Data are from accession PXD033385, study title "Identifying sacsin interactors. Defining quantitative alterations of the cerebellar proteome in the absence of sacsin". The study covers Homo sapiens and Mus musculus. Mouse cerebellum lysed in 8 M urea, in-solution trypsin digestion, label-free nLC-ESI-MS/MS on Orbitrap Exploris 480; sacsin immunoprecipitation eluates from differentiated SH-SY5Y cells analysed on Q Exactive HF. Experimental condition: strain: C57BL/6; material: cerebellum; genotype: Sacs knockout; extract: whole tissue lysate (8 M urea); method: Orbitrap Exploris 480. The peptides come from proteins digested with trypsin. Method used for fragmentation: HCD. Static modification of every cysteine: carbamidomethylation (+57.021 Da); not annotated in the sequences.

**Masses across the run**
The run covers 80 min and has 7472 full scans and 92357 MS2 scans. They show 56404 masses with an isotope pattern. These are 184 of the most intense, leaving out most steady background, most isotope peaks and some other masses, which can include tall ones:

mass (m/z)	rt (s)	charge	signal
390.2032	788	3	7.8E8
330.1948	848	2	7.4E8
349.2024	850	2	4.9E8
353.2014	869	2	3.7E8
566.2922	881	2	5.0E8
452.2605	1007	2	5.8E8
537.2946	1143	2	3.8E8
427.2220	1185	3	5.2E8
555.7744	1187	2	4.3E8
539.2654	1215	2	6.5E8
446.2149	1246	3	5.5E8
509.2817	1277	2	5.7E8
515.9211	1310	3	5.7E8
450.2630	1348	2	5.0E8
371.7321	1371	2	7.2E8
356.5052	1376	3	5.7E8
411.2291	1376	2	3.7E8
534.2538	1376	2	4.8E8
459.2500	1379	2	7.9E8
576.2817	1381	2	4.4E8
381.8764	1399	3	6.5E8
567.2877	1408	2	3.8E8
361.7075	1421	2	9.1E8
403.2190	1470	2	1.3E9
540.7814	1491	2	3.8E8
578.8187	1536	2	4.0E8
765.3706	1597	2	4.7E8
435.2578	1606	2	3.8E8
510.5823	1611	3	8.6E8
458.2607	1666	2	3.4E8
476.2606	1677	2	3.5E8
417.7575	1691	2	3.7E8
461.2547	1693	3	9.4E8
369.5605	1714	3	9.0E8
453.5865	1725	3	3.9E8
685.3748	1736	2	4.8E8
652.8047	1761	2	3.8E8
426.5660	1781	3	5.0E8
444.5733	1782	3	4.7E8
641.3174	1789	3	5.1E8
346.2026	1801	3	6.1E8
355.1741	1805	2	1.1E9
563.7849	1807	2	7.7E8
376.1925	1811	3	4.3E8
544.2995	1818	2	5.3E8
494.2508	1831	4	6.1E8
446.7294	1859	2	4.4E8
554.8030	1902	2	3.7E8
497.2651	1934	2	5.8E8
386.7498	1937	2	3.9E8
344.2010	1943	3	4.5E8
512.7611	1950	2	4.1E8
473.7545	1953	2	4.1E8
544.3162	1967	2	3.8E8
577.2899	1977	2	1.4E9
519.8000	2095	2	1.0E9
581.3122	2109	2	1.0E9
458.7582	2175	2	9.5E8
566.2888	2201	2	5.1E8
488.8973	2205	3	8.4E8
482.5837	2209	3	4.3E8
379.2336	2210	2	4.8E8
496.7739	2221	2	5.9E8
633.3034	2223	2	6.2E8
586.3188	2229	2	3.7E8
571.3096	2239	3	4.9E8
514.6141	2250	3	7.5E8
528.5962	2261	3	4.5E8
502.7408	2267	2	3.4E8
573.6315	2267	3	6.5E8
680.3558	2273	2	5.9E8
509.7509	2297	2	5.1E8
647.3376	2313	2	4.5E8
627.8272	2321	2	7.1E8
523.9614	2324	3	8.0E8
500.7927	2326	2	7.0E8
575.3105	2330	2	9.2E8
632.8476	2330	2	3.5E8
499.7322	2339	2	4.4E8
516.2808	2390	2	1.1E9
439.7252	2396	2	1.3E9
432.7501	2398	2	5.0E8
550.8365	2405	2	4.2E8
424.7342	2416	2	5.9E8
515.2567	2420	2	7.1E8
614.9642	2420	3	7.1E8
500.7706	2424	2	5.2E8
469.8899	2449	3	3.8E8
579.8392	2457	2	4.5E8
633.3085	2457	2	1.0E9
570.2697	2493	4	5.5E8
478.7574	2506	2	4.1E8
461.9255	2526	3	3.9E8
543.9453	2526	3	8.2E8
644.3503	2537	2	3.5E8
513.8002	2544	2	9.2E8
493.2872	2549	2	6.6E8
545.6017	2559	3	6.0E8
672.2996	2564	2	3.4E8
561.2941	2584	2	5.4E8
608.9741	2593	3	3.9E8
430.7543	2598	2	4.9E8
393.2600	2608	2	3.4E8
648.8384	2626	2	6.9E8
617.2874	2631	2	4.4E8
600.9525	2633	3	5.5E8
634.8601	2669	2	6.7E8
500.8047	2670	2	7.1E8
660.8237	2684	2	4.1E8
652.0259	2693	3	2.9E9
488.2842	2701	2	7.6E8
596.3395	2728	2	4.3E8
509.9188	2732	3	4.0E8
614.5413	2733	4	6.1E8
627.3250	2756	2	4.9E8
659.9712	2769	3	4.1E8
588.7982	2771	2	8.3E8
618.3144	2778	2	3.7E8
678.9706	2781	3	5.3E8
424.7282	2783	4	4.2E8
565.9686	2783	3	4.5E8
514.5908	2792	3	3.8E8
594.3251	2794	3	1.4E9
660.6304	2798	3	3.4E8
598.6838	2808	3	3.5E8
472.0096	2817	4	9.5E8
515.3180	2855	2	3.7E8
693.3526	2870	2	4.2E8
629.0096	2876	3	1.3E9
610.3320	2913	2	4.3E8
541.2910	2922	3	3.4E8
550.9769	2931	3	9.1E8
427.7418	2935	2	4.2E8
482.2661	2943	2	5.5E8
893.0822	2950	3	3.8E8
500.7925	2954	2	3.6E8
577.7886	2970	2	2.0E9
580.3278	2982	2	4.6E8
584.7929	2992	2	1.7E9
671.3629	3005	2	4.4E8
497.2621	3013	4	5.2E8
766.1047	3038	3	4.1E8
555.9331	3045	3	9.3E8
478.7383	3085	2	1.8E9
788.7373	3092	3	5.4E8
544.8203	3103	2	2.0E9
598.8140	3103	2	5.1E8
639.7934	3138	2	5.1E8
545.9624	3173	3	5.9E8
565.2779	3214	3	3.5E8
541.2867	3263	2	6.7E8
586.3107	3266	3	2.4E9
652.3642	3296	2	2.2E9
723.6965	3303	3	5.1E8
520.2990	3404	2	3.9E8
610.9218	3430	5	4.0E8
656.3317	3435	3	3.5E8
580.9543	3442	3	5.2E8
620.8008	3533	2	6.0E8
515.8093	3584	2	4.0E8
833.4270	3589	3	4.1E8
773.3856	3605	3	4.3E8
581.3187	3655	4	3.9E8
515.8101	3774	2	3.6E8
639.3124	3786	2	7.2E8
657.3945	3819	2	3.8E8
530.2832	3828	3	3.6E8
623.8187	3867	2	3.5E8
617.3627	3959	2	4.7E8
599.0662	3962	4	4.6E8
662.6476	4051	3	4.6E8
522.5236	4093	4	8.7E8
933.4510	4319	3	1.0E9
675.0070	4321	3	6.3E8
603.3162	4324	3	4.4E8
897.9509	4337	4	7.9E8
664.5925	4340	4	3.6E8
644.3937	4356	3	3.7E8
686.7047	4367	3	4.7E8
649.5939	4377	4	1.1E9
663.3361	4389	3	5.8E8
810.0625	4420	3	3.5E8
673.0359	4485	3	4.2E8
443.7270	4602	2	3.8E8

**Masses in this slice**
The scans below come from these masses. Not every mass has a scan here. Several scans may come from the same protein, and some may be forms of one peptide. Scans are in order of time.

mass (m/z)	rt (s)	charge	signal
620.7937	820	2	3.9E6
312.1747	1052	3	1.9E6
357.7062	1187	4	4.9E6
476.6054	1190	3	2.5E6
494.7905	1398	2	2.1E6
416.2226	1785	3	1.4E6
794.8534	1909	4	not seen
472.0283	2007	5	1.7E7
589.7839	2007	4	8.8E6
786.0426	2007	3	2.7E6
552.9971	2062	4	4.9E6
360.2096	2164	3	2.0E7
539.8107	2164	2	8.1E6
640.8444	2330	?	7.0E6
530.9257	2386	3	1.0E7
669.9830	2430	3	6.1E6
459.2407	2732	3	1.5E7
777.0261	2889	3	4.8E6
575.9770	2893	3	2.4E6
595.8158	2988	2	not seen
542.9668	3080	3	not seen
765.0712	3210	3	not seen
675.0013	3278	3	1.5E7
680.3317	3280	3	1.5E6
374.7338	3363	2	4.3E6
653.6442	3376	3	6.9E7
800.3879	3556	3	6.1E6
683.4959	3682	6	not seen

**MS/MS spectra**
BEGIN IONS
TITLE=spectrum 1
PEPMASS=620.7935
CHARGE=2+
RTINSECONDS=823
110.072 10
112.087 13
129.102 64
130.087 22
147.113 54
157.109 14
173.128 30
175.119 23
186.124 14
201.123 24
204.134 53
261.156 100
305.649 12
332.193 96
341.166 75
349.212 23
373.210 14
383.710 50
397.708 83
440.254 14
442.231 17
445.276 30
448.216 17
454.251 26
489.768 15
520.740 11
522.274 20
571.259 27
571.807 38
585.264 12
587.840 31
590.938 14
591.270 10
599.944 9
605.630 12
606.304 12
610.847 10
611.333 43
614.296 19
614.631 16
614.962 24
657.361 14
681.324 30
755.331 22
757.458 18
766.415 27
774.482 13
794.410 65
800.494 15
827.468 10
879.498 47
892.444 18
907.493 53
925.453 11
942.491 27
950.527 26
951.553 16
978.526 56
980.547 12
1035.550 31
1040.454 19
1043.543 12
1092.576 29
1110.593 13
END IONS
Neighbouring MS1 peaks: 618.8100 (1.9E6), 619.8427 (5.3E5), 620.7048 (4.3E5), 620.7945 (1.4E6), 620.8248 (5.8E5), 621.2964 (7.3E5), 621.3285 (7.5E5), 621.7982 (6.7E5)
Sequence: VTDGISKS[Phospho]PEK (fairly confident, 95%)
Source protein: Microtubule-associated protein 2 (Map2, P20357)
Peak assignments: {"y(1)": 147.113, "y(3)": 373.210, "y(6)": 755.331, "y(8)": 925.453, "y(9)": 1040.454, "y(9)(2+)": 520.740, "y(10)(2+)": 571.259, "b(2)": 201.123, "y(1)-H2O": 129.102, "y(1)-NH3": 130.087, "y(4)-H3PO4": 442.231, "y(6)-H3PO4": 657.361, "y(8)-H3PO4": 827.468, "y(9)-H3PO4": 942.491, "y(10)-H3PO4": 1043.543, "y(10)-H3PO4(2+)": 522.274, "a(2)": 173.128, "prec-H3PO4(2+)": 571.807}

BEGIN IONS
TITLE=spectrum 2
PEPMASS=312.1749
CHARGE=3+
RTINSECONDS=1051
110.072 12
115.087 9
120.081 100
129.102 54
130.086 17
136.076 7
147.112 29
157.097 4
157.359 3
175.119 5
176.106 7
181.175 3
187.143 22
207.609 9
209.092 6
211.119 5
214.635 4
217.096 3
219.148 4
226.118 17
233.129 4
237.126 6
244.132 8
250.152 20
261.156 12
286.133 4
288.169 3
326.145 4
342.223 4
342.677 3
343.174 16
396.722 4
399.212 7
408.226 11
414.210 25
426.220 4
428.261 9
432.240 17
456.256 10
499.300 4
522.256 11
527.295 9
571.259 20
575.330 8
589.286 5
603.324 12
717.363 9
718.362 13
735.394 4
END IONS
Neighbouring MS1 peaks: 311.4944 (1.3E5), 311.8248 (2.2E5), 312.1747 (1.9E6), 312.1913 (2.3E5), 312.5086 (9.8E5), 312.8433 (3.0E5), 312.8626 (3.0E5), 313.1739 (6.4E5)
Sequence: AARDIFNK (confident, 99%)
Source protein: Non-selective voltage-gated ion channel VDAC2 (Vdac2, Q60930)
Peak assignments: {"y(1)": 147.112, "y(2)": 261.156, "y(3)": 408.226, "y(6)(2+)": 396.722, "y(7)(2+)": 432.240, "b(4)": 414.210, "b(4)(2+)": 207.609, "b(5)": 527.295, "y(1)-H2O": 129.102, "y(1)-NH3": 130.086, "y(2)-NH3": 244.132, "a(2)": 115.087, "a(5)": 499.300, "int ARD": 343.174, "int ARDI": 456.256, "immonium F": 120.081}

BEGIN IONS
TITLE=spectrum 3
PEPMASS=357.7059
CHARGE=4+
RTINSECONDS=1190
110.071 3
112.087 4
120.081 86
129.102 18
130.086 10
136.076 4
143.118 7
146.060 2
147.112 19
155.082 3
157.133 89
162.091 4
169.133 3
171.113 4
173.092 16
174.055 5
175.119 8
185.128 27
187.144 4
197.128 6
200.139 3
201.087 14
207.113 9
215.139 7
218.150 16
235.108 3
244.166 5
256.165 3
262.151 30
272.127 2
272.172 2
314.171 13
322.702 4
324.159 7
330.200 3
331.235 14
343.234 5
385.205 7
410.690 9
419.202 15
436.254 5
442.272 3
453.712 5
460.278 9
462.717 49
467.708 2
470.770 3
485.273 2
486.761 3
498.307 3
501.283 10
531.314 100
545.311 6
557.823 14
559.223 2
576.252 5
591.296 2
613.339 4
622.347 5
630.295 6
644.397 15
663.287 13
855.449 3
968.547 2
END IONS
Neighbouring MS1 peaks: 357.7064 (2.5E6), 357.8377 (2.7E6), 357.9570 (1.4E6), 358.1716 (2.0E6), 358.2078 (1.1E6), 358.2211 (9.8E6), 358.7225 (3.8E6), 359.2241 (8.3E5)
Sequence: LAEIMNRKEPVK (fairly confident, 90%)
Source protein: Rho-associated protein kinase 2 (Rock2, P70336)
Peak assignments: {"y(1)": 147.112, "y(3)": 343.234, "y(8)(2+)": 501.283, "y(9)(2+)": 557.823, "y(10)(2+)": 622.347, "b(2)": 185.128, "b(3)": 314.171, "y(1)-H2O": 129.102, "y(1)-NH3": 130.086, "y(10)-H2O(2+)": 613.339, "a(2)": 157.133, "immonium R-NH3": 112.087}

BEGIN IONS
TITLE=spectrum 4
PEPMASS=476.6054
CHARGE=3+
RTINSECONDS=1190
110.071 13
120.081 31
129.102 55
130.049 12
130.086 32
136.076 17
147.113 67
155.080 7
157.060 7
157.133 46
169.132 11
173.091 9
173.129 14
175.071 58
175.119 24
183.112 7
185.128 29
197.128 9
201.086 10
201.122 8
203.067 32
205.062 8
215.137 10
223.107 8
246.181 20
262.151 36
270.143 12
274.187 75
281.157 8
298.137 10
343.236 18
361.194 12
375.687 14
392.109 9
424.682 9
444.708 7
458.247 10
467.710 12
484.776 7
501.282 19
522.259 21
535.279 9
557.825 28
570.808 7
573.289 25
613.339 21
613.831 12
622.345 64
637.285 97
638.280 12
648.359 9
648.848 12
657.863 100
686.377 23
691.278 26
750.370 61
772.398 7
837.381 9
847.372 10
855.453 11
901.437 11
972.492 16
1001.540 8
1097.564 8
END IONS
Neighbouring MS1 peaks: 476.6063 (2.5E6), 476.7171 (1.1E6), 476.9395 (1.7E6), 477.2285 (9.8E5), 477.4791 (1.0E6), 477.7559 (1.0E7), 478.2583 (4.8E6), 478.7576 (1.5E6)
The same neutral mass as scan 3, in a different charge state and at about the same time. Recurring here: that scan's b(2), y(1), y(3), y(8)(2+), y(9)(2+) and y(10)(2+).
Sequence: LAEIMNRKEPVK (confident, 99%)
Source protein: Rho-associated protein kinase 2 (Rock2, P70336)
Peak assignments: {"y(1)": 147.113, "y(2)": 246.181, "y(3)": 343.236, "y(8)(2+)": 501.282, "y(9)(2+)": 557.825, "y(10)(2+)": 622.345, "y(11)(2+)": 657.863, "b(2)": 185.128, "y(1)-H2O": 129.102, "y(1)-NH3": 130.086, "y(10)-H2O(2+)": 613.339, "y(10)-NH3(2+)": 613.831, "a(2)": 157.133}

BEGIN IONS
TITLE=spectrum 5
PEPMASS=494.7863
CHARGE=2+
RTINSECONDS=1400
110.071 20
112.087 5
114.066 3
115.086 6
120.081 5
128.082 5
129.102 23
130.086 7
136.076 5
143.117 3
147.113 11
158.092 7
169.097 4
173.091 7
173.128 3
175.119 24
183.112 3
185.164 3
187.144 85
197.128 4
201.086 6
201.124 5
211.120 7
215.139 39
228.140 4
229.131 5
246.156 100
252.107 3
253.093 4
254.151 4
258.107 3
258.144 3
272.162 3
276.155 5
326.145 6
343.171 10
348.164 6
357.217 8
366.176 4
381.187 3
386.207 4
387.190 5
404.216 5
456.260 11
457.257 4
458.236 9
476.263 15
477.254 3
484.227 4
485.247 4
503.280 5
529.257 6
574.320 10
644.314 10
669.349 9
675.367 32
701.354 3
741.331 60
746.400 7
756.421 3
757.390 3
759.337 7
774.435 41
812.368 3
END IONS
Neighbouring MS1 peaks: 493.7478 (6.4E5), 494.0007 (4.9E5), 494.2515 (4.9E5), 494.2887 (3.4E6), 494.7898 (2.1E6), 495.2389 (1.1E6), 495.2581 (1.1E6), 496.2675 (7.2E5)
Sequence: TLVTAVQEK (confident, 99%)
Source protein: RWD domain-containing protein 1 (Rwdd1, Q9CQK7)
Peak assignments: {"y(1)": 147.113, "y(2)": 276.155, "y(3)": 404.216, "y(4)": 503.280, "y(5)": 574.320, "y(6)": 675.367, "y(7)": 774.435, "b(2)": 215.139, "y(1)-H2O": 129.102, "y(1)-NH3": 130.086, "y(2)-H2O": 258.144, "y(3)-H2O": 386.207, "y(3)-NH3": 387.190, "y(7)-H2O": 756.421, "b(2)-H2O": 197.128, "a(2)": 187.144, "int VTA-H2O": 254.151, "int VTA": 272.162}

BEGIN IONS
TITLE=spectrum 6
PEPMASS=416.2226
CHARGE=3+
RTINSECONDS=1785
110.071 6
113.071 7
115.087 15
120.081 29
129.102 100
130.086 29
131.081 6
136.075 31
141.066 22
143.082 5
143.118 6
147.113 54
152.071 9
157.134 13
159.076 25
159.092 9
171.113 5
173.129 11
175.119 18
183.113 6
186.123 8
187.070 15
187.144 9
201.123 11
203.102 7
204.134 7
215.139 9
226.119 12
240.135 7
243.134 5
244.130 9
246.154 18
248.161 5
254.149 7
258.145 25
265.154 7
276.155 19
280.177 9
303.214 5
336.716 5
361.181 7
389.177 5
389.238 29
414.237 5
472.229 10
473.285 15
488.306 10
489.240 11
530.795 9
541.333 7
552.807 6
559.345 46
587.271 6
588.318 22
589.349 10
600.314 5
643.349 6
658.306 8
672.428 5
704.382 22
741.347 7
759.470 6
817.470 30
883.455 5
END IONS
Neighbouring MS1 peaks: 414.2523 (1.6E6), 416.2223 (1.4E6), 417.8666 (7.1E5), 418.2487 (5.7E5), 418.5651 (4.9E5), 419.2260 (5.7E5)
Sequence: AN[Deamidated]DKLDTVLEK (confident, 98%)
Source protein: Microtubule-associated protein 2 (Map2, P20357)
Peak assignments: {"y(1)": 147.113, "y(2)": 276.155, "y(3)": 389.238, "y(4)": 488.306, "y(5)": 589.349, "y(6)": 704.382, "y(7)": 817.470, "y(8)(2+)": 473.285, "y(9)(2+)": 530.795, "y(10)(2+)": 588.318, "b(2)": 187.070, "b(6)": 658.306, "y(1)-H2O": 129.102, "y(1)-NH3": 130.086, "y(2)-H2O": 258.145, "b(7)-H2O": 741.347, "a(2)": 159.076}

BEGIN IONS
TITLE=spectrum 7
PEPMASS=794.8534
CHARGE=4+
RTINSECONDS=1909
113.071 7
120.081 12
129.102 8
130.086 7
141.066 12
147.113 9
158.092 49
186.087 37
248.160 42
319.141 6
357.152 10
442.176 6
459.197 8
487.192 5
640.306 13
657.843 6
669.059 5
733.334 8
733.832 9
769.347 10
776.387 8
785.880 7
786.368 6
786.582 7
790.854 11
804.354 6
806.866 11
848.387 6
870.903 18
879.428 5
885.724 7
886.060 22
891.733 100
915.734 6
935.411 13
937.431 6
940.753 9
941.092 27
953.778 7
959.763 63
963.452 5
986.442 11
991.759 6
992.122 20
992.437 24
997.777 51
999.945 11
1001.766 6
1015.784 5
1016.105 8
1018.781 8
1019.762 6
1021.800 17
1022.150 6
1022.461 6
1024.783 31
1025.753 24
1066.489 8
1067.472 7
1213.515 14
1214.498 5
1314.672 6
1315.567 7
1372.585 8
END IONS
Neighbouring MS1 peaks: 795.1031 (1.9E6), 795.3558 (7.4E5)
Sequence: NANGFPYREEEEGAFGEHRSQGTYSDTK (fairly confident, 90%)
Source protein: Microtubule-associated protein 2 (Map2, P20357)
Peak assignments: {"y(1)": 147.113, "y(2)": 248.160, "y(9)": 986.442, "y(11)(2+)": 640.306, "y(13)(2+)": 733.334, "y(14)(2+)": 806.866, "y(16)(2+)": 870.903, "y(17)(2+)": 935.411, "y(18)(2+)": 999.945, "y(23)(3+)": 891.733, "y(24)(3+)": 940.753, "y(25)(3+)": 959.763, "y(26)(3+)": 997.777, "b(2)": 186.087, "b(4)": 357.152, "y(1)-H2O": 129.102, "y(1)-NH3": 130.086, "b(5)-NH3": 487.192, "a(2)": 158.092, "int NGF": 319.141, "int PYREEE": 804.354, "immonium F": 120.081, "y(13)(2+) M+1": 733.832, "y(24)(3+) M+1": 941.092}

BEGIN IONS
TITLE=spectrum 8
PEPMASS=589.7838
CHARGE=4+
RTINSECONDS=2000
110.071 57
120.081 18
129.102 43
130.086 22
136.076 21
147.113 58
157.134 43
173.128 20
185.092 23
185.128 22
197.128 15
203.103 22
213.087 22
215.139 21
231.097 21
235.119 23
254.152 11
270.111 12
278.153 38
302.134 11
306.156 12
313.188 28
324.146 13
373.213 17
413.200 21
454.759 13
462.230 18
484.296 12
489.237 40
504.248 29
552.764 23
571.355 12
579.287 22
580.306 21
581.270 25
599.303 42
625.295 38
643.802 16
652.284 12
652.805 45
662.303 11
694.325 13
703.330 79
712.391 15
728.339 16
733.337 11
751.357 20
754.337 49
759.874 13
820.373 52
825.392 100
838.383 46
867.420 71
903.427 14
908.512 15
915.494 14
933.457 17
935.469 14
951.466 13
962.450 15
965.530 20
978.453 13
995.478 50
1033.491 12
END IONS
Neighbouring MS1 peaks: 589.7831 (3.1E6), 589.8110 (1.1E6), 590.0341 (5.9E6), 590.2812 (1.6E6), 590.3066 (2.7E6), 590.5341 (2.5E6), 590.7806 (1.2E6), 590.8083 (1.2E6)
Sequence: APHWTSASLTEAAAHPHSPEMK (confident, 99%)
Source protein: Microtubule-associated protein 2 (Map2, P20357)
Peak assignments: {"y(1)": 147.113, "y(2)": 278.153, "y(4)": 504.248, "y(6)": 728.339, "y(7)": 825.392, "y(7)(2+)": 413.200, "y(8)": 962.450, "y(9)": 1033.491, "y(10)(2+)": 552.764, "y(12)(2+)": 652.805, "y(13)(2+)": 703.330, "y(14)(2+)": 759.874, "b(3)": 306.156, "b(7)": 751.357, "b(8)": 838.383, "b(9)": 951.466, "y(1)-H2O": 129.102, "y(1)-NH3": 130.086, "y(12)-H2O(2+)": 643.802, "y(13)-H2O(2+)": 694.325, "b(6)-H2O": 662.303, "b(7)-H2O": 733.337, "b(8)-H2O": 820.373, "b(9)-H2O": 933.457, "int SP": 185.092, "int LT-H2O": 197.128, "int TE-CO": 203.103, "int TE-H2O": 213.087, "int LT": 215.139, "int TE": 231.097, "int PH": 235.119, "int TEA": 302.134, "int HW": 324.146, "immonium H": 110.071}

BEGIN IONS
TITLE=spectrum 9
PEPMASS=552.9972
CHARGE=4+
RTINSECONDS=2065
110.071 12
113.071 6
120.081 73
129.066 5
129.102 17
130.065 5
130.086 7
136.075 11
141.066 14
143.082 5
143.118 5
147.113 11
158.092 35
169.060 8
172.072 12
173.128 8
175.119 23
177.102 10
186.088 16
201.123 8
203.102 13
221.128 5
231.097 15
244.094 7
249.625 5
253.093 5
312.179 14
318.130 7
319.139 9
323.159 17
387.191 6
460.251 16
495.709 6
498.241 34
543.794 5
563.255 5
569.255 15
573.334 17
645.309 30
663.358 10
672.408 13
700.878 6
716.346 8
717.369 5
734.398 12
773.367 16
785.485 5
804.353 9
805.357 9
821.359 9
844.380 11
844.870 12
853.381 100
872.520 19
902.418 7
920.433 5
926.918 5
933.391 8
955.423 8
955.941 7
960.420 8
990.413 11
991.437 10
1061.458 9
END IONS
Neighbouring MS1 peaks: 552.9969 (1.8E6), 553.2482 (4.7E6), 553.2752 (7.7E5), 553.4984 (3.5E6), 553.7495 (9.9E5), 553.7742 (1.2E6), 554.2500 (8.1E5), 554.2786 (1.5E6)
Against scan 7, this peptide measures about 967.42 Da lighter. Shared peaks include scan 7's b(2). Shifted by that mass, divided by the ion's charge: scan 7's y(13)(2+) to 249.625 (y(4)(2+) here), y(14)(2+) to 323.159 (y(5)(2+) here), y(16)(2+) to 387.191 (y(7)(2+) here), y(23)(3+) to 569.255 (y(14)(3+) here).
Sequence: NANGFPYREEEEGAFGEHR (confident, 99%)
Source protein: Microtubule-associated protein 2 (Map2, P20357)
Peak assignments: {"y(1)": 175.119, "y(2)": 312.179, "y(4)": 498.241, "y(4)(2+)": 249.625, "y(5)": 645.309, "y(5)(2+)": 323.159, "y(6)": 716.346, "y(7)": 773.367, "y(7)(2+)": 387.191, "y(8)": 902.418, "y(14)(2+)": 853.381, "y(14)(3+)": 569.255, "y(15)(2+)": 926.918, "y(16)(2+)": 955.423, "b(2)": 186.088, "b(8)": 920.433, "y(14)-H2O(2+)": 844.380, "y(14)-NH3(2+)": 844.870, "b(2)-NH3": 169.060, "a(2)": 158.092, "int GA": 129.066, "int NG": 172.072, "int NGF": 319.139, "int PYREEE": 804.353, "immonium H": 110.071, "immonium F": 120.081, "immonium Y": 136.075, "int PYREEE M+1": 805.357}

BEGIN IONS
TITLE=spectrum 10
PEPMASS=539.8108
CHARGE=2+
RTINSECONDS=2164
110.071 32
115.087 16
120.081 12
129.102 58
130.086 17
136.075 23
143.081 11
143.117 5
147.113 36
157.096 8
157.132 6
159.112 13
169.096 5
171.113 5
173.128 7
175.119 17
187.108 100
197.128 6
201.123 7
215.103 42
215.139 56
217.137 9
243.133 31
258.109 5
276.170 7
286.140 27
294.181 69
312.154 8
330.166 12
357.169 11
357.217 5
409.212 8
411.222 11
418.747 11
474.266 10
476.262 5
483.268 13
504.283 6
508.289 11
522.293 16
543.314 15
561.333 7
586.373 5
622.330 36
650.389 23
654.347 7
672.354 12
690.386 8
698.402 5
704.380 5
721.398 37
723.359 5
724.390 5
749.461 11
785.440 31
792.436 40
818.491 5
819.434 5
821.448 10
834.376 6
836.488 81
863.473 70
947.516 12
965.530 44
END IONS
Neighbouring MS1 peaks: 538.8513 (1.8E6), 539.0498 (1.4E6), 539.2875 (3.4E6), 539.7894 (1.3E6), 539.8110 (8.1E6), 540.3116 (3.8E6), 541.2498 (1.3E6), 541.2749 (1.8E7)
Sequence: IESVKLDFK (confident, 99%)
Source protein: Microtubule-associated protein 2 (Map2, P20357)
Peak assignments: {"y(1)": 147.113, "y(2)": 294.181, "y(3)": 409.212, "y(4)": 522.293, "y(5)": 650.389, "y(6)": 749.461, "y(7)": 836.488, "y(7)(2+)": 418.747, "y(8)": 965.530, "y(8)(2+)": 483.268, "b(2)": 243.133, "b(3)": 330.166, "b(7)": 785.440, "y(1)-H2O": 129.102, "y(1)-NH3": 130.086, "y(2)-H2O": 276.170, "y(4)-H2O": 504.283, "y(8)-H2O": 947.516, "y(8)-H2O(2+)": 474.266, "b(3)-H2O": 312.154, "b(4)-H2O": 411.222, "a(2)": 215.139, "int SV-CO": 159.112, "int SV-H2O": 169.096, "int SV": 187.108, "immonium F": 120.081}

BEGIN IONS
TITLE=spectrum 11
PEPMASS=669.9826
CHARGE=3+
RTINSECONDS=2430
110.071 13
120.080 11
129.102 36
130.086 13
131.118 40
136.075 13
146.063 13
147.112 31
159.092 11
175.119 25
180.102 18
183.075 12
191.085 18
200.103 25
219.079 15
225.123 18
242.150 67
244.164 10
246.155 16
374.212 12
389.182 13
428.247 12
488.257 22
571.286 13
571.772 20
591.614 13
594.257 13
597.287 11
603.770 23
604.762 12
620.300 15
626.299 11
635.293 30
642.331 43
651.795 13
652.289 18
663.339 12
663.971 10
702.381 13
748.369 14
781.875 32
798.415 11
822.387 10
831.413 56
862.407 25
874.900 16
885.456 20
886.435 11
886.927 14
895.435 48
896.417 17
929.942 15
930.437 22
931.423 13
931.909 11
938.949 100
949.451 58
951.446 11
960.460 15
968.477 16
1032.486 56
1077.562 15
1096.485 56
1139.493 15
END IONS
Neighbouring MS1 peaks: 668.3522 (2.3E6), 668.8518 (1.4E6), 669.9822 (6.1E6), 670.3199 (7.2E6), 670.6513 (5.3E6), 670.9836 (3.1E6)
Sequence: MSQVMREWEEAERQAK (confident, 99%)
Source protein: Amyloid-beta precursor protein (App, P12023)
Peak assignments: {"y(1)": 147.112, "y(6)": 702.381, "y(8)": 960.460, "y(12)(2+)": 781.875, "y(13)(2+)": 831.413, "y(14)(2+)": 895.435, "y(15)(2+)": 938.949, "y(15)(3+)": 626.299, "b(2)": 219.079, "b(7)": 862.407, "b(15)(2+)": 931.423, "y(1)-H2O": 129.102, "y(1)-NH3": 130.086, "y(13)-H2O(2+)": 822.387, "y(14)-H2O(2+)": 886.435, "y(14)-NH3(2+)": 886.927, "y(15)-H2O(2+)": 929.942, "y(15)-NH3(2+)": 930.437, "a(2)": 191.085, "prec-H2O(3+)": 663.971, "immonium W": 159.092}

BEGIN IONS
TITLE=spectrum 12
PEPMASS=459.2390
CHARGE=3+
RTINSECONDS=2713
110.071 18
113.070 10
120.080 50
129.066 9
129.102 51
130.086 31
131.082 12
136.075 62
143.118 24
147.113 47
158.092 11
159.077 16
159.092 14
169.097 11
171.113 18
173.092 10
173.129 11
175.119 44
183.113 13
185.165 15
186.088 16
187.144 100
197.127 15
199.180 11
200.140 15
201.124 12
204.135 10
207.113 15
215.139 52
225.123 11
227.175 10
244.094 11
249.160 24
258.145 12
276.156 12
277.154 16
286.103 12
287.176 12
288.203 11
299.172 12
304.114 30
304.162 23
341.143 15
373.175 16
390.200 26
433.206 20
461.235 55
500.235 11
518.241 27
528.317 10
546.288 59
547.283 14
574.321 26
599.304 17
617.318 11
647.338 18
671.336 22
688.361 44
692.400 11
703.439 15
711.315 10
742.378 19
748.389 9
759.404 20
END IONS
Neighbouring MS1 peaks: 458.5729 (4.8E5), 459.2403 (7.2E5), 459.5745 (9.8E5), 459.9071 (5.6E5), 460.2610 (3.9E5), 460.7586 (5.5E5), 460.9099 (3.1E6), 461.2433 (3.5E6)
Sequence: TLTSDVANLANEK (confident, 99%)
Source protein: Rho-associated protein kinase 2 (Rock2, P70336)
Peak assignments: {"y(1)": 147.113, "y(2)": 276.156, "y(3)": 390.200, "y(4)": 461.235, "y(5)": 574.321, "y(7)": 759.404, "b(2)": 215.139, "b(5)": 518.241, "b(6)": 617.318, "b(7)": 688.361, "y(1)-H2O": 129.102, "y(1)-NH3": 130.086, "y(2)-H2O": 258.145, "y(3)-NH3": 373.175, "y(6)-NH3": 671.336, "y(7)-NH3": 742.378, "b(2)-H2O": 197.127, "b(5)-H2O": 500.235, "b(6)-H2O": 599.304, "a(2)": 187.144, "int VA-CO": 143.118, "int AN-CO": 158.092, "int VA": 171.113, "int AN": 186.088, "int NE": 244.094, "int TSD-H2O": 286.103, "int ANL": 299.172, "int TSD": 304.114}

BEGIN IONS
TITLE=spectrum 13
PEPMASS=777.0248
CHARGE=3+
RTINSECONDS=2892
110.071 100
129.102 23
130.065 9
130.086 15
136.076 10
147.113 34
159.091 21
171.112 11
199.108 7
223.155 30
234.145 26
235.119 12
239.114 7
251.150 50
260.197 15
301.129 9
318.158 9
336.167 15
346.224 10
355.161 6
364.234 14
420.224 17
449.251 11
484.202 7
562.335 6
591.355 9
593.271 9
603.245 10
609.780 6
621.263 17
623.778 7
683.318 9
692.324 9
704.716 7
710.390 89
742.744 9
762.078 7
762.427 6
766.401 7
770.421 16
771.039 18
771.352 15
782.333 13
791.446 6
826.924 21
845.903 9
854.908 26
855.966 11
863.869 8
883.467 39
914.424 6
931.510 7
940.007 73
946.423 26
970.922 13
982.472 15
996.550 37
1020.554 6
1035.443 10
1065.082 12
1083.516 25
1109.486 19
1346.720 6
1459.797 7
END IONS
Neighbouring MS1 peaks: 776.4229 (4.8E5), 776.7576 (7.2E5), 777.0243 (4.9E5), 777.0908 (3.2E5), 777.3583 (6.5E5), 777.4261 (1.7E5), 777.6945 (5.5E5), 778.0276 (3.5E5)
Sequence: EN[Ammonia-loss]GVTHPIDYHTTDYVDEIK (leaning, 65%)
Source protein: Synaptic vesicle membrane protein VAT-1 homolog (Vat1, Q62465), if the peptide is right
Peak assignments: {"y(1)": 147.113, "y(2)": 260.197, "y(6)": 766.401, "y(8)": 982.472, "y(9)": 1083.516, "y(11)(2+)": 692.324, "y(14)(2+)": 854.908, "b(5)": 484.202, "b(6)": 621.263, "b(9)": 946.423, "b(10)": 1109.486, "b(11)(2+)": 623.778, "b(14)(2+)": 782.333, "b(15)(2+)": 863.869, "b(17)(2+)": 970.922, "b(18)(2+)": 1035.443, "y(1)-H2O": 129.102, "y(1)-NH3": 130.086, "y(11)-H2O(2+)": 683.318, "y(14)-H2O(2+)": 845.903, "y(15)-H2O(2+)": 914.424, "b(6)-H2O": 603.245, "a(6)": 593.271, "prec-NH3(3+)": 771.352, "int THP-H2O": 318.158, "int THP": 336.167, "int N[Ammonia-loss]GVT": 355.161, "int THPI": 449.251, "immonium H": 110.071, "immonium Y": 136.076}

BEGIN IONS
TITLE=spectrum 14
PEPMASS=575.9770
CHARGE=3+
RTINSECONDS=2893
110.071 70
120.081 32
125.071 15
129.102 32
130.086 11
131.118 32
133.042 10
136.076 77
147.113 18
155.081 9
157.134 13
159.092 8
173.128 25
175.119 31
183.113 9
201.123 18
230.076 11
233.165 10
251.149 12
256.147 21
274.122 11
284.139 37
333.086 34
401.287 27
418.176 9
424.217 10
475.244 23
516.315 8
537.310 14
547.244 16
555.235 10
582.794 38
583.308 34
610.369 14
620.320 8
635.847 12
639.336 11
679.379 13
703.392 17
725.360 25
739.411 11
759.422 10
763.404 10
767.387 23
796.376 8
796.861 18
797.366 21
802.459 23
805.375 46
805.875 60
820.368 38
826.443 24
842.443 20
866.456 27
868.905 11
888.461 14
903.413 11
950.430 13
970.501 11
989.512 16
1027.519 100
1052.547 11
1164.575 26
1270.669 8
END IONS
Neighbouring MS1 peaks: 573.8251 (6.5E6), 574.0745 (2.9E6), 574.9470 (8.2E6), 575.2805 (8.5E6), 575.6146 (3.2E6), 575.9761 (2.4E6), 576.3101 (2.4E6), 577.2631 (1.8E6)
Sequence: LSPGTPALYSEAAAHLK (fairly confident, 90%)
Source protein: Erythrocyte membrane protein band 4.1 like 4b (Epb41l4b, A2ALK6)
Peak assignments: {"y(1)": 147.113, "y(6)": 610.369, "y(7)": 739.411, "y(8)": 826.443, "y(9)": 989.512, "y(12)": 1270.669, "y(12)(2+)": 635.847, "y(15)(2+)": 763.404, "b(2)": 201.123, "y(1)-H2O": 129.102, "y(1)-NH3": 130.086, "b(2)-H2O": 183.113, "a(2)": 173.128, "int PGTPA": 424.217, "immonium H": 110.071, "immonium Y": 136.076}

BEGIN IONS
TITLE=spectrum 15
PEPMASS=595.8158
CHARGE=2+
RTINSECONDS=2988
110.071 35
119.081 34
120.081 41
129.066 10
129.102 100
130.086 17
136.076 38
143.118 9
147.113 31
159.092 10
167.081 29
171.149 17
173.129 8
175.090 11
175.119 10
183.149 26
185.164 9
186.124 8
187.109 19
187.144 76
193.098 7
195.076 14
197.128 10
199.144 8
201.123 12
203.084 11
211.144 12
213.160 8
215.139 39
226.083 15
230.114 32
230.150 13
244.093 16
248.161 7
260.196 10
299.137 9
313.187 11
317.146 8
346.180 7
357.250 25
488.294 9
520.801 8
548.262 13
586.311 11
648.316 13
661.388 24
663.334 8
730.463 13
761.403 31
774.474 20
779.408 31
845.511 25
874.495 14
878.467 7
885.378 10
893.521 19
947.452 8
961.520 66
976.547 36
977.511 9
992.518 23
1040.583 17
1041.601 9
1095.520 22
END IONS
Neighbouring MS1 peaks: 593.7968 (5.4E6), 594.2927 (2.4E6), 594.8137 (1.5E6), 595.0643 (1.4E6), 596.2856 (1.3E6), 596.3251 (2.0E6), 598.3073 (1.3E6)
Sequence: TQSILCMPIK (confident, 99%)
Source protein: cGMP-specific 3',5'-cyclic phosphodiesterase (Pde5a, Q8CG03)
Peak assignments: {"y(1)": 147.113, "y(2)": 260.196, "y(3)": 357.250, "y(4)": 488.294, "y(5)": 648.316, "y(6)": 761.403, "y(7)": 874.495, "y(8)": 961.520, "b(2)": 230.114, "b(3)": 317.146, "y(1)-H2O": 129.102, "y(1)-NH3": 130.086, "b(3)-H2O": 299.137}

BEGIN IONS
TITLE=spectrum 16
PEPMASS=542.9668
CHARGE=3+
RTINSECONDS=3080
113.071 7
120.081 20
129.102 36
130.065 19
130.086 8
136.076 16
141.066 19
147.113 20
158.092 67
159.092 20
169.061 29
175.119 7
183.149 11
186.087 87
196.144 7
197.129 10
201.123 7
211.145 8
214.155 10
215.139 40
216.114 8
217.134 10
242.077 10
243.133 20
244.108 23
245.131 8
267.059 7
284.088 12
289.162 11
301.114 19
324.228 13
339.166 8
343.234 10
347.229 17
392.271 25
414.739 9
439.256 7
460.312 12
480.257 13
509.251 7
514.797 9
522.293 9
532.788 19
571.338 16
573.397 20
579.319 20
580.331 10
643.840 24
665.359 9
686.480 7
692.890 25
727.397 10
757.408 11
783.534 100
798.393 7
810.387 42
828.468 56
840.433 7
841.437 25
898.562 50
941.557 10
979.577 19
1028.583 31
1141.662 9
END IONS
Sequence: LEGWLSLPVRNNTK (fairly confident, 90%)
Source protein: Rho-associated protein kinase 2 (Rock2, P70336)
Peak assignments: {"y(1)": 147.113, "y(7)": 828.468, "y(7)(2+)": 414.739, "y(8)": 941.557, "y(9)": 1028.583, "y(9)(2+)": 514.797, "y(10)": 1141.662, "y(10)(2+)": 571.338, "y(12)(2+)": 692.890, "y(13)(2+)": 757.408, "b(2)": 243.133, "y(1)-H2O": 129.102, "y(1)-NH3": 130.086, "a(2)": 215.139, "immonium W": 159.092}
Probable second peptide in the scan: NADPILISLK (2+, m/z 542.32): b(2) 186.087, b(3) 301.114, y(3) 347.229, y(4) 460.312, y(5) 573.397, y(6) 686.480, y(7) 783.534, y(8) 898.562

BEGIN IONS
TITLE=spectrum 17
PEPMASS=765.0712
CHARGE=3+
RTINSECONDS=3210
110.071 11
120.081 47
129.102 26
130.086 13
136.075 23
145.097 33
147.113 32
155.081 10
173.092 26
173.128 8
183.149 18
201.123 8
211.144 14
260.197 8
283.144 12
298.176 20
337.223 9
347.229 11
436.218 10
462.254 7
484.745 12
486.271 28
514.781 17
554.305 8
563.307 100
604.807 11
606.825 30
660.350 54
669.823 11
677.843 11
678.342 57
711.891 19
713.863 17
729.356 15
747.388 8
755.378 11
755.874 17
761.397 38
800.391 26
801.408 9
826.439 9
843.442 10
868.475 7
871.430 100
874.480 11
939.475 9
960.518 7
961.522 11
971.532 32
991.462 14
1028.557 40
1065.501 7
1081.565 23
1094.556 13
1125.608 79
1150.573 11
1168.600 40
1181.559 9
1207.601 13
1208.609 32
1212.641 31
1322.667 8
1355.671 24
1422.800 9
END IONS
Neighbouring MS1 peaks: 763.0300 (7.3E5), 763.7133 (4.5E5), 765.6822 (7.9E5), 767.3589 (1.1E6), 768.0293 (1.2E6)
Sequence: KDEWGLAAPISPGPLTPMREK (confident, 99%)
Source protein: Microtubule-associated protein 2 (Map2, P20357)
Peak assignments: {"y(1)": 147.113, "y(5)": 660.350, "y(6)": 761.397, "y(7)": 874.480, "y(8)": 971.532, "y(8)(2+)": 486.271, "y(9)": 1028.557, "y(9)(2+)": 514.781, "y(10)": 1125.608, "y(11)": 1212.641, "y(11)(2+)": 606.825, "y(13)(2+)": 711.891, "b(6)": 729.356, "b(7)": 800.391, "b(8)": 871.430, "b(8)(2+)": 436.218, "b(9)(2+)": 484.745, "b(10)": 1081.565, "b(11)": 1168.600, "b(13)": 1322.667, "y(1)-H2O": 129.102, "y(1)-NH3": 130.086, "y(10)-H2O(2+)": 554.305, "int PG": 155.081, "int IS-CO": 173.128, "int PI-CO": 183.149, "int IS": 201.123, "int PI": 211.144, "int PIS": 298.176}

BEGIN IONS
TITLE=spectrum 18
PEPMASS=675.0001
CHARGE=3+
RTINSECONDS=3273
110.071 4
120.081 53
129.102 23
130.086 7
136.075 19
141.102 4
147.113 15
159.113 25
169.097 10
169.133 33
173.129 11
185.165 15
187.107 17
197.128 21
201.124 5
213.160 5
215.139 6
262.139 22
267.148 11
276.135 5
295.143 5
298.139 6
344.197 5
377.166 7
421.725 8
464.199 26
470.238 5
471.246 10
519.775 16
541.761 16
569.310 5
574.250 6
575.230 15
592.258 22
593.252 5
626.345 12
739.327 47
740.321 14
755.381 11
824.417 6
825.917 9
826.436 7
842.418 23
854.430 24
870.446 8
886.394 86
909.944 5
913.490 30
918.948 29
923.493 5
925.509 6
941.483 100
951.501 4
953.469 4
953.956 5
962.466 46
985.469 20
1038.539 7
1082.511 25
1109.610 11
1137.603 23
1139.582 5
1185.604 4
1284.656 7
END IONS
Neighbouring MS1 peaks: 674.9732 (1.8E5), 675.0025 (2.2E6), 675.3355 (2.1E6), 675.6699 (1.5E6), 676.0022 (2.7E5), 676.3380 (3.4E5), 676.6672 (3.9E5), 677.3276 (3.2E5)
Sequence: VSEGPRPFAPVFFQSDDK (confident, 99%)
Source protein: Microtubule-associated protein 2 (Map2, P20357)
Peak assignments: {"y(1)": 147.113, "y(2)": 262.139, "y(3)": 377.166, "y(4)": 464.199, "y(5)": 592.258, "y(6)": 739.327, "y(7)": 886.394, "y(8)": 985.469, "y(9)": 1082.511, "y(9)(2+)": 541.761, "y(14)(2+)": 825.917, "y(15)(2+)": 854.430, "y(16)(2+)": 918.948, "y(17)(2+)": 962.466, "b(2)": 187.107, "b(8)": 870.446, "b(9)": 941.483, "b(9)(2+)": 471.246, "b(10)": 1038.539, "b(10)(2+)": 519.775, "b(11)": 1137.603, "b(11)(2+)": 569.310, "y(1)-H2O": 129.102, "y(1)-NH3": 130.086, "y(5)-H2O": 574.250, "y(5)-NH3": 575.230, "y(16)-H2O(2+)": 909.944, "y(17)-H2O(2+)": 953.469, "y(17)-NH3(2+)": 953.956, "b(2)-H2O": 169.097, "b(3)-H2O": 298.139, "a(2)": 159.113, "a(9)": 913.490, "a(11)": 1109.610, "int PV-CO": 169.133, "int PV": 197.128, "int FF-CO": 267.148, "int FQ": 276.135, "int FF": 295.143, "int PVF": 344.197, "immonium F": 120.081}

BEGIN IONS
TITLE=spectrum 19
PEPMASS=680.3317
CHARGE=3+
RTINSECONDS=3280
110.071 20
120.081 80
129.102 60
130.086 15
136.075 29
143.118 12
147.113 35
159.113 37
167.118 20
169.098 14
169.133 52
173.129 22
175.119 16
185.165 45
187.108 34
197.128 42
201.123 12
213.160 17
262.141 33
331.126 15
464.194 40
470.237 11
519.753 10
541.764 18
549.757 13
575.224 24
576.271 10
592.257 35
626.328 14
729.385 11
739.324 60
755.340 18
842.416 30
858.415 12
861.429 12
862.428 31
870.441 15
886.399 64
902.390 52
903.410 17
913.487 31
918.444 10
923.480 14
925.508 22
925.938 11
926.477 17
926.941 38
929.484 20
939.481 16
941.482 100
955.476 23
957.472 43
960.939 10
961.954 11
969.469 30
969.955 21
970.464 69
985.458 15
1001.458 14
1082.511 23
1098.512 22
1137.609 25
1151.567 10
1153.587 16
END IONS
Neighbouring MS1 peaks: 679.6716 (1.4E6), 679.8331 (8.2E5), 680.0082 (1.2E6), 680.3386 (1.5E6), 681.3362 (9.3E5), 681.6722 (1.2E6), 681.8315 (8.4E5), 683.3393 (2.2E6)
Relative to scan 18, the neutral mass is about 15.99 Da heavier. The peaks in common include scan 18's b(9), y(1), y(2), y(4), y(5), y(6), y(7) and y(8). Shifted by that mass, divided by the ion's charge: scan 18's b(11) to 1153.587, y(9) to 1098.512, y(9)(2+) to 549.757, y(15)(2+) to 862.428, y(16)(2+) to 926.941.
Sequence: VSEGPRPFAP[Oxidation]VFFQSDDK (leaning, 65%)
Source protein: Microtubule-associated protein 2 (Map2, P20357), if the peptide is right
Peak assignments: {"y(1)": 147.113, "y(2)": 262.141, "y(4)": 464.194, "y(5)": 592.257, "y(6)": 739.324, "y(7)": 886.399, "y(8)": 985.458, "y(9)": 1098.512, "y(9)(2+)": 549.757, "y(15)(2+)": 862.428, "y(16)(2+)": 926.941, "y(17)(2+)": 970.464, "b(2)": 187.108, "b(6)": 626.328, "b(8)": 870.441, "b(9)": 941.482, "b(11)": 1153.587, "y(1)-H2O": 129.102, "y(1)-NH3": 130.086, "y(5)-NH3": 575.224, "y(10)-H2O(2+)": 576.271, "y(16)-NH3(2+)": 918.444, "y(17)-NH3(2+)": 961.954, "b(2)-H2O": 169.098, "b(9)-H2O": 923.480, "a(2)": 159.113, "a(9)": 913.487, "int QSD": 331.126, "immonium F": 120.081}

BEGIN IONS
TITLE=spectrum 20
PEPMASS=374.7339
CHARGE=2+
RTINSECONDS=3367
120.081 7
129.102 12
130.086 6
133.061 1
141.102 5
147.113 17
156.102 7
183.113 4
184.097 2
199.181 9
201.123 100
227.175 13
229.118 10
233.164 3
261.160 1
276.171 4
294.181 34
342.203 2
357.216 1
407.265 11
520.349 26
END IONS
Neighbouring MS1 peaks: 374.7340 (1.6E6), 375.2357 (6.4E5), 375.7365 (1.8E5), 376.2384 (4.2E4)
Sequence: unassigned

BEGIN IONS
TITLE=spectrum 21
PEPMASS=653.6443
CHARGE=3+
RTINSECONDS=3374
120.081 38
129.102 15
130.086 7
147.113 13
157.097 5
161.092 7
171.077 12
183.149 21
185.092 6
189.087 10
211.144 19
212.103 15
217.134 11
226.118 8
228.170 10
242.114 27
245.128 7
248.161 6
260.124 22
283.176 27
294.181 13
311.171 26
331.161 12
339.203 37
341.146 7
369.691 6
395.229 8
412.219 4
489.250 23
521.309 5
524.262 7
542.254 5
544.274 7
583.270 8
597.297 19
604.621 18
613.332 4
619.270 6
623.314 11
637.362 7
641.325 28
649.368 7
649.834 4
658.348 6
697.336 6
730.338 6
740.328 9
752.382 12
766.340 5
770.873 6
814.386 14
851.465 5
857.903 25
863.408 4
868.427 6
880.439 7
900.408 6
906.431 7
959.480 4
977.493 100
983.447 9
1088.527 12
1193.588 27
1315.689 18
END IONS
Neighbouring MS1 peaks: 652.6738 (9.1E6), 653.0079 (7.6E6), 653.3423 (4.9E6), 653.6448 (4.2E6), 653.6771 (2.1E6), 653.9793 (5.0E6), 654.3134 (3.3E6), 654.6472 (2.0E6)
Sequence: FPSSFAEPLDKGEMEFK (confident, 99%)
Source protein: Microtubule-associated protein 2 (Map2, P20357)
Peak assignments: {"y(1)": 147.113, "y(2)": 294.181, "y(6)": 740.328, "y(7)": 868.427, "y(8)": 983.447, "y(10)": 1193.588, "y(10)(2+)": 597.297, "y(12)(2+)": 697.336, "y(13)(2+)": 770.873, "y(14)(2+)": 814.386, "y(15)(2+)": 857.903, "y(16)(2+)": 906.431, "y(16)(3+)": 604.621, "b(2)": 245.128, "b(7)": 766.340, "y(1)-H2O": 129.102, "y(1)-NH3": 130.086, "a(2)": 217.134, "int PSSFAE": 619.270, "immonium F": 120.081}
Probable second peptide in the scan: TSAAPGGVPLQPQDLEFTK (3+, m/z 652.67): b(2) 189.087, y(2) 248.161, b(3) 260.124, b(4) 331.161, y(3) 395.229, b(7) 542.254, b(8) 641.325, y(6) 752.382, b(10) 851.465, y(7) 880.439, y(8) 977.493, y(11) 1315.689

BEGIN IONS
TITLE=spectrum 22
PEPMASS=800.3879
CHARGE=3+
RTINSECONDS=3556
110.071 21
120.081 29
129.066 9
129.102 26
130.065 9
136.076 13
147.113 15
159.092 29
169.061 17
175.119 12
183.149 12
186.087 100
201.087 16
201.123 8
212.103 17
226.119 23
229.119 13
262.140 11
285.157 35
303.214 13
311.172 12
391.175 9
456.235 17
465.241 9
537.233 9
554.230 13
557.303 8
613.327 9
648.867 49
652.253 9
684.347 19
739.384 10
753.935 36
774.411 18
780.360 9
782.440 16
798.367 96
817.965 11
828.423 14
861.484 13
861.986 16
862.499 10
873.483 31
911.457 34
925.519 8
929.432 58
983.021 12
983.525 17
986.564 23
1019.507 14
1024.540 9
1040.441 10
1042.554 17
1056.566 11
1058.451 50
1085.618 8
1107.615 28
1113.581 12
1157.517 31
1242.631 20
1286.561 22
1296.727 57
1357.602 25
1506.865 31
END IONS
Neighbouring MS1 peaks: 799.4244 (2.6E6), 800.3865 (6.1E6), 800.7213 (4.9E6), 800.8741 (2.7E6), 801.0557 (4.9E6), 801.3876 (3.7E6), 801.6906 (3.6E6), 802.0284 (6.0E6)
Sequence: NKLEGAGSATIAEVEMPFYEDK (confident, 99%)
Source protein: Microtubule-associated protein 2 (Map2, P20357)
Peak assignments: {"y(1)": 147.113, "y(2)": 262.140, "y(6)": 798.367, "y(8)": 1058.451, "y(9)": 1157.517, "y(10)": 1286.561, "y(11)": 1357.602, "y(17)(2+)": 929.432, "b(6)": 613.327, "b(9)": 828.423, "b(10)(2+)": 465.241, "b(11)": 1042.554, "b(12)": 1113.581, "b(12)(2+)": 557.303, "b(13)": 1242.631, "y(1)-H2O": 129.102, "y(6)-H2O": 780.360, "y(8)-H2O": 1040.441, "b(2)-NH3": 226.119, "b(10)-H2O": 911.457, "b(10)-H2O(2+)": 456.235, "b(11)-H2O": 1024.540, "int GA": 129.066, "int AE": 201.087, "int EV-CO": 201.123, "int EV": 229.119, "int PFYE": 537.233, "immonium F": 120.081, "immonium Y": 136.076}
Probable second peptide in the scan: GQVFDQSGAPLPNVIVEVQDRK (3+, m/z 799.42): b(2) 186.087, b(3) 285.157, y(2) 303.214, y(6) 774.411, y(7) 873.483, y(8) 986.564, y(11) 1296.727, y(13) 1506.865

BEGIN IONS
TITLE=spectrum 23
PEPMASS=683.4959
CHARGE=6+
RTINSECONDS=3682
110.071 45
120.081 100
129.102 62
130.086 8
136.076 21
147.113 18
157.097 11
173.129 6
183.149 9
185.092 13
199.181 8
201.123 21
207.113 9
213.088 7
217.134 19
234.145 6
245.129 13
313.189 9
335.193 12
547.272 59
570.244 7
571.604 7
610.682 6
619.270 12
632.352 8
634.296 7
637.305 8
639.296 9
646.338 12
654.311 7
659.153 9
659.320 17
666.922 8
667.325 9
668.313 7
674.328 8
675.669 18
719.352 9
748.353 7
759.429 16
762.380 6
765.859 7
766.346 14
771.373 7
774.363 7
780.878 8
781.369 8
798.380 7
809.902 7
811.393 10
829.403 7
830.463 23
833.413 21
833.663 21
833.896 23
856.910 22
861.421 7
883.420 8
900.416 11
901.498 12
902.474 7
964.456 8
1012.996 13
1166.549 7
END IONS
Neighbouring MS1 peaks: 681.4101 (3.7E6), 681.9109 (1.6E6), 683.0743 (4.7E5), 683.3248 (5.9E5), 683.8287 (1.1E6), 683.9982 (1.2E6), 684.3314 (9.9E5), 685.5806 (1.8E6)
Against scan 21, the neutral mass is about 2137.02 Da heavier. The peaks in common include scan 21's b(2), b(7) and y(1).
Sequence: FPSSFAEPLDKGEMEFKMPSKPGEDFEHAALVPDTSK (fairly confident, 90%)
Source protein: Microtubule-associated protein 2 (Map2, P20357)
Peak assignments: {"y(1)": 147.113, "y(2)": 234.145, "y(3)": 335.193, "y(5)": 547.272, "y(6)": 646.338, "y(7)": 759.429, "y(8)": 830.463, "y(9)": 901.498, "y(16)(2+)": 856.910, "y(16)(3+)": 571.604, "y(19)(2+)": 1012.996, "y(19)(3+)": 675.669, "y(20)(3+)": 719.352, "b(2)": 245.129, "b(6)": 637.305, "b(7)": 766.346, "y(1)-H2O": 129.102, "y(1)-NH3": 130.086, "a(2)": 217.134, "int PS-CO": 157.097, "int PS": 185.092, "int PD": 213.088, "int PSK": 313.189, "int PSSFAE": 619.270, "immonium H": 110.071, "immonium F": 120.081}

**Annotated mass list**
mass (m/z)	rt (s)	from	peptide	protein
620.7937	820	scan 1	VTDGISKS[Phospho]PEK	Map2
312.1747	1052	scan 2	AARDIFNK	Vdac2
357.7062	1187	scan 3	LAEIMNRKEPVK	Rock2
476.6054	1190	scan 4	LAEIMNRKEPVK	Rock2
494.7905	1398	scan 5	TLVTAVQEK	Rwdd1
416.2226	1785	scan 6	AN[Deamidated]DKLDTVLEK	Map2
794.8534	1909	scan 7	NANGFPYREEEEGAFGEHRSQGTYSDTK	Map2
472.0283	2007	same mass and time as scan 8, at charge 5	APHWTSASLTEAAAHPHSPEMK	Map2
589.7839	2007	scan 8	APHWTSASLTEAAAHPHSPEMK	Map2
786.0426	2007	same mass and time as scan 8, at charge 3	APHWTSASLTEAAAHPHSPEMK	Map2
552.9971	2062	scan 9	NANGFPYREEEEGAFGEHR	Map2
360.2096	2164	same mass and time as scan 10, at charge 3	IESVKLDFK	Map2
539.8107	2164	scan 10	IESVKLDFK	Map2
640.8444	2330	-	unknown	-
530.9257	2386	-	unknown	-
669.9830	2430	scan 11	MSQVMREWEEAERQAK	App
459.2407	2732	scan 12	TLTSDVANLANEK	Rock2
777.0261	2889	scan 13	EN[Ammonia-loss]GVTHPIDYHTTDYVDEIK (uncertain)	Vat1, if the peptide is right
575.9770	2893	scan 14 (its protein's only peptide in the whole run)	LSPGTPALYSEAAAHLK	Epb41l4b (rests on one peptide)
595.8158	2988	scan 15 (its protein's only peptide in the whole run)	TQSILCMPIK	Pde5a (rests on one peptide)
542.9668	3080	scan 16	LEGWLSLPVRNNTK	Rock2
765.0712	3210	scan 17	KDEWGLAAPISPGPLTPMREK	Map2
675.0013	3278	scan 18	VSEGPRPFAPVFFQSDDK	Map2
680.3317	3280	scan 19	VSEGPRPFAP[Oxidation]VFFQSDDK (uncertain)	Map2, if the peptide is right
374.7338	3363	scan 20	unknown	-
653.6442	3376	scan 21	FPSSFAEPLDKGEMEFK	Map2
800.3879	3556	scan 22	NKLEGAGSATIAEVEMPFYEDK	Map2
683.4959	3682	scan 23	FPSSFAEPLDKGEMEFKMPSKPGEDFEHAALVPDTSK	Map2

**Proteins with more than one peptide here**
- Scans 1, 6, 7, 8, 9, 10, 17, 18, 21, 22 and 23: 11 peptides of Microtubule-associated protein 2 (Map2, P20357). These scans cover residues 11-32, 44-71, 167-203, 273-293, 332-349, 543-564, 958-968, 1532-1542 and 1726-1734 of its 1828 residues. Scan 19 may belong here too.
- Scans 3, 4, 12 and 16: 3 peptides of Rho-associated protein kinase 2 (Rock2, P70336). These scans cover residues 977-989, 1038-1049 and 1153-1166 of its 1388 residues.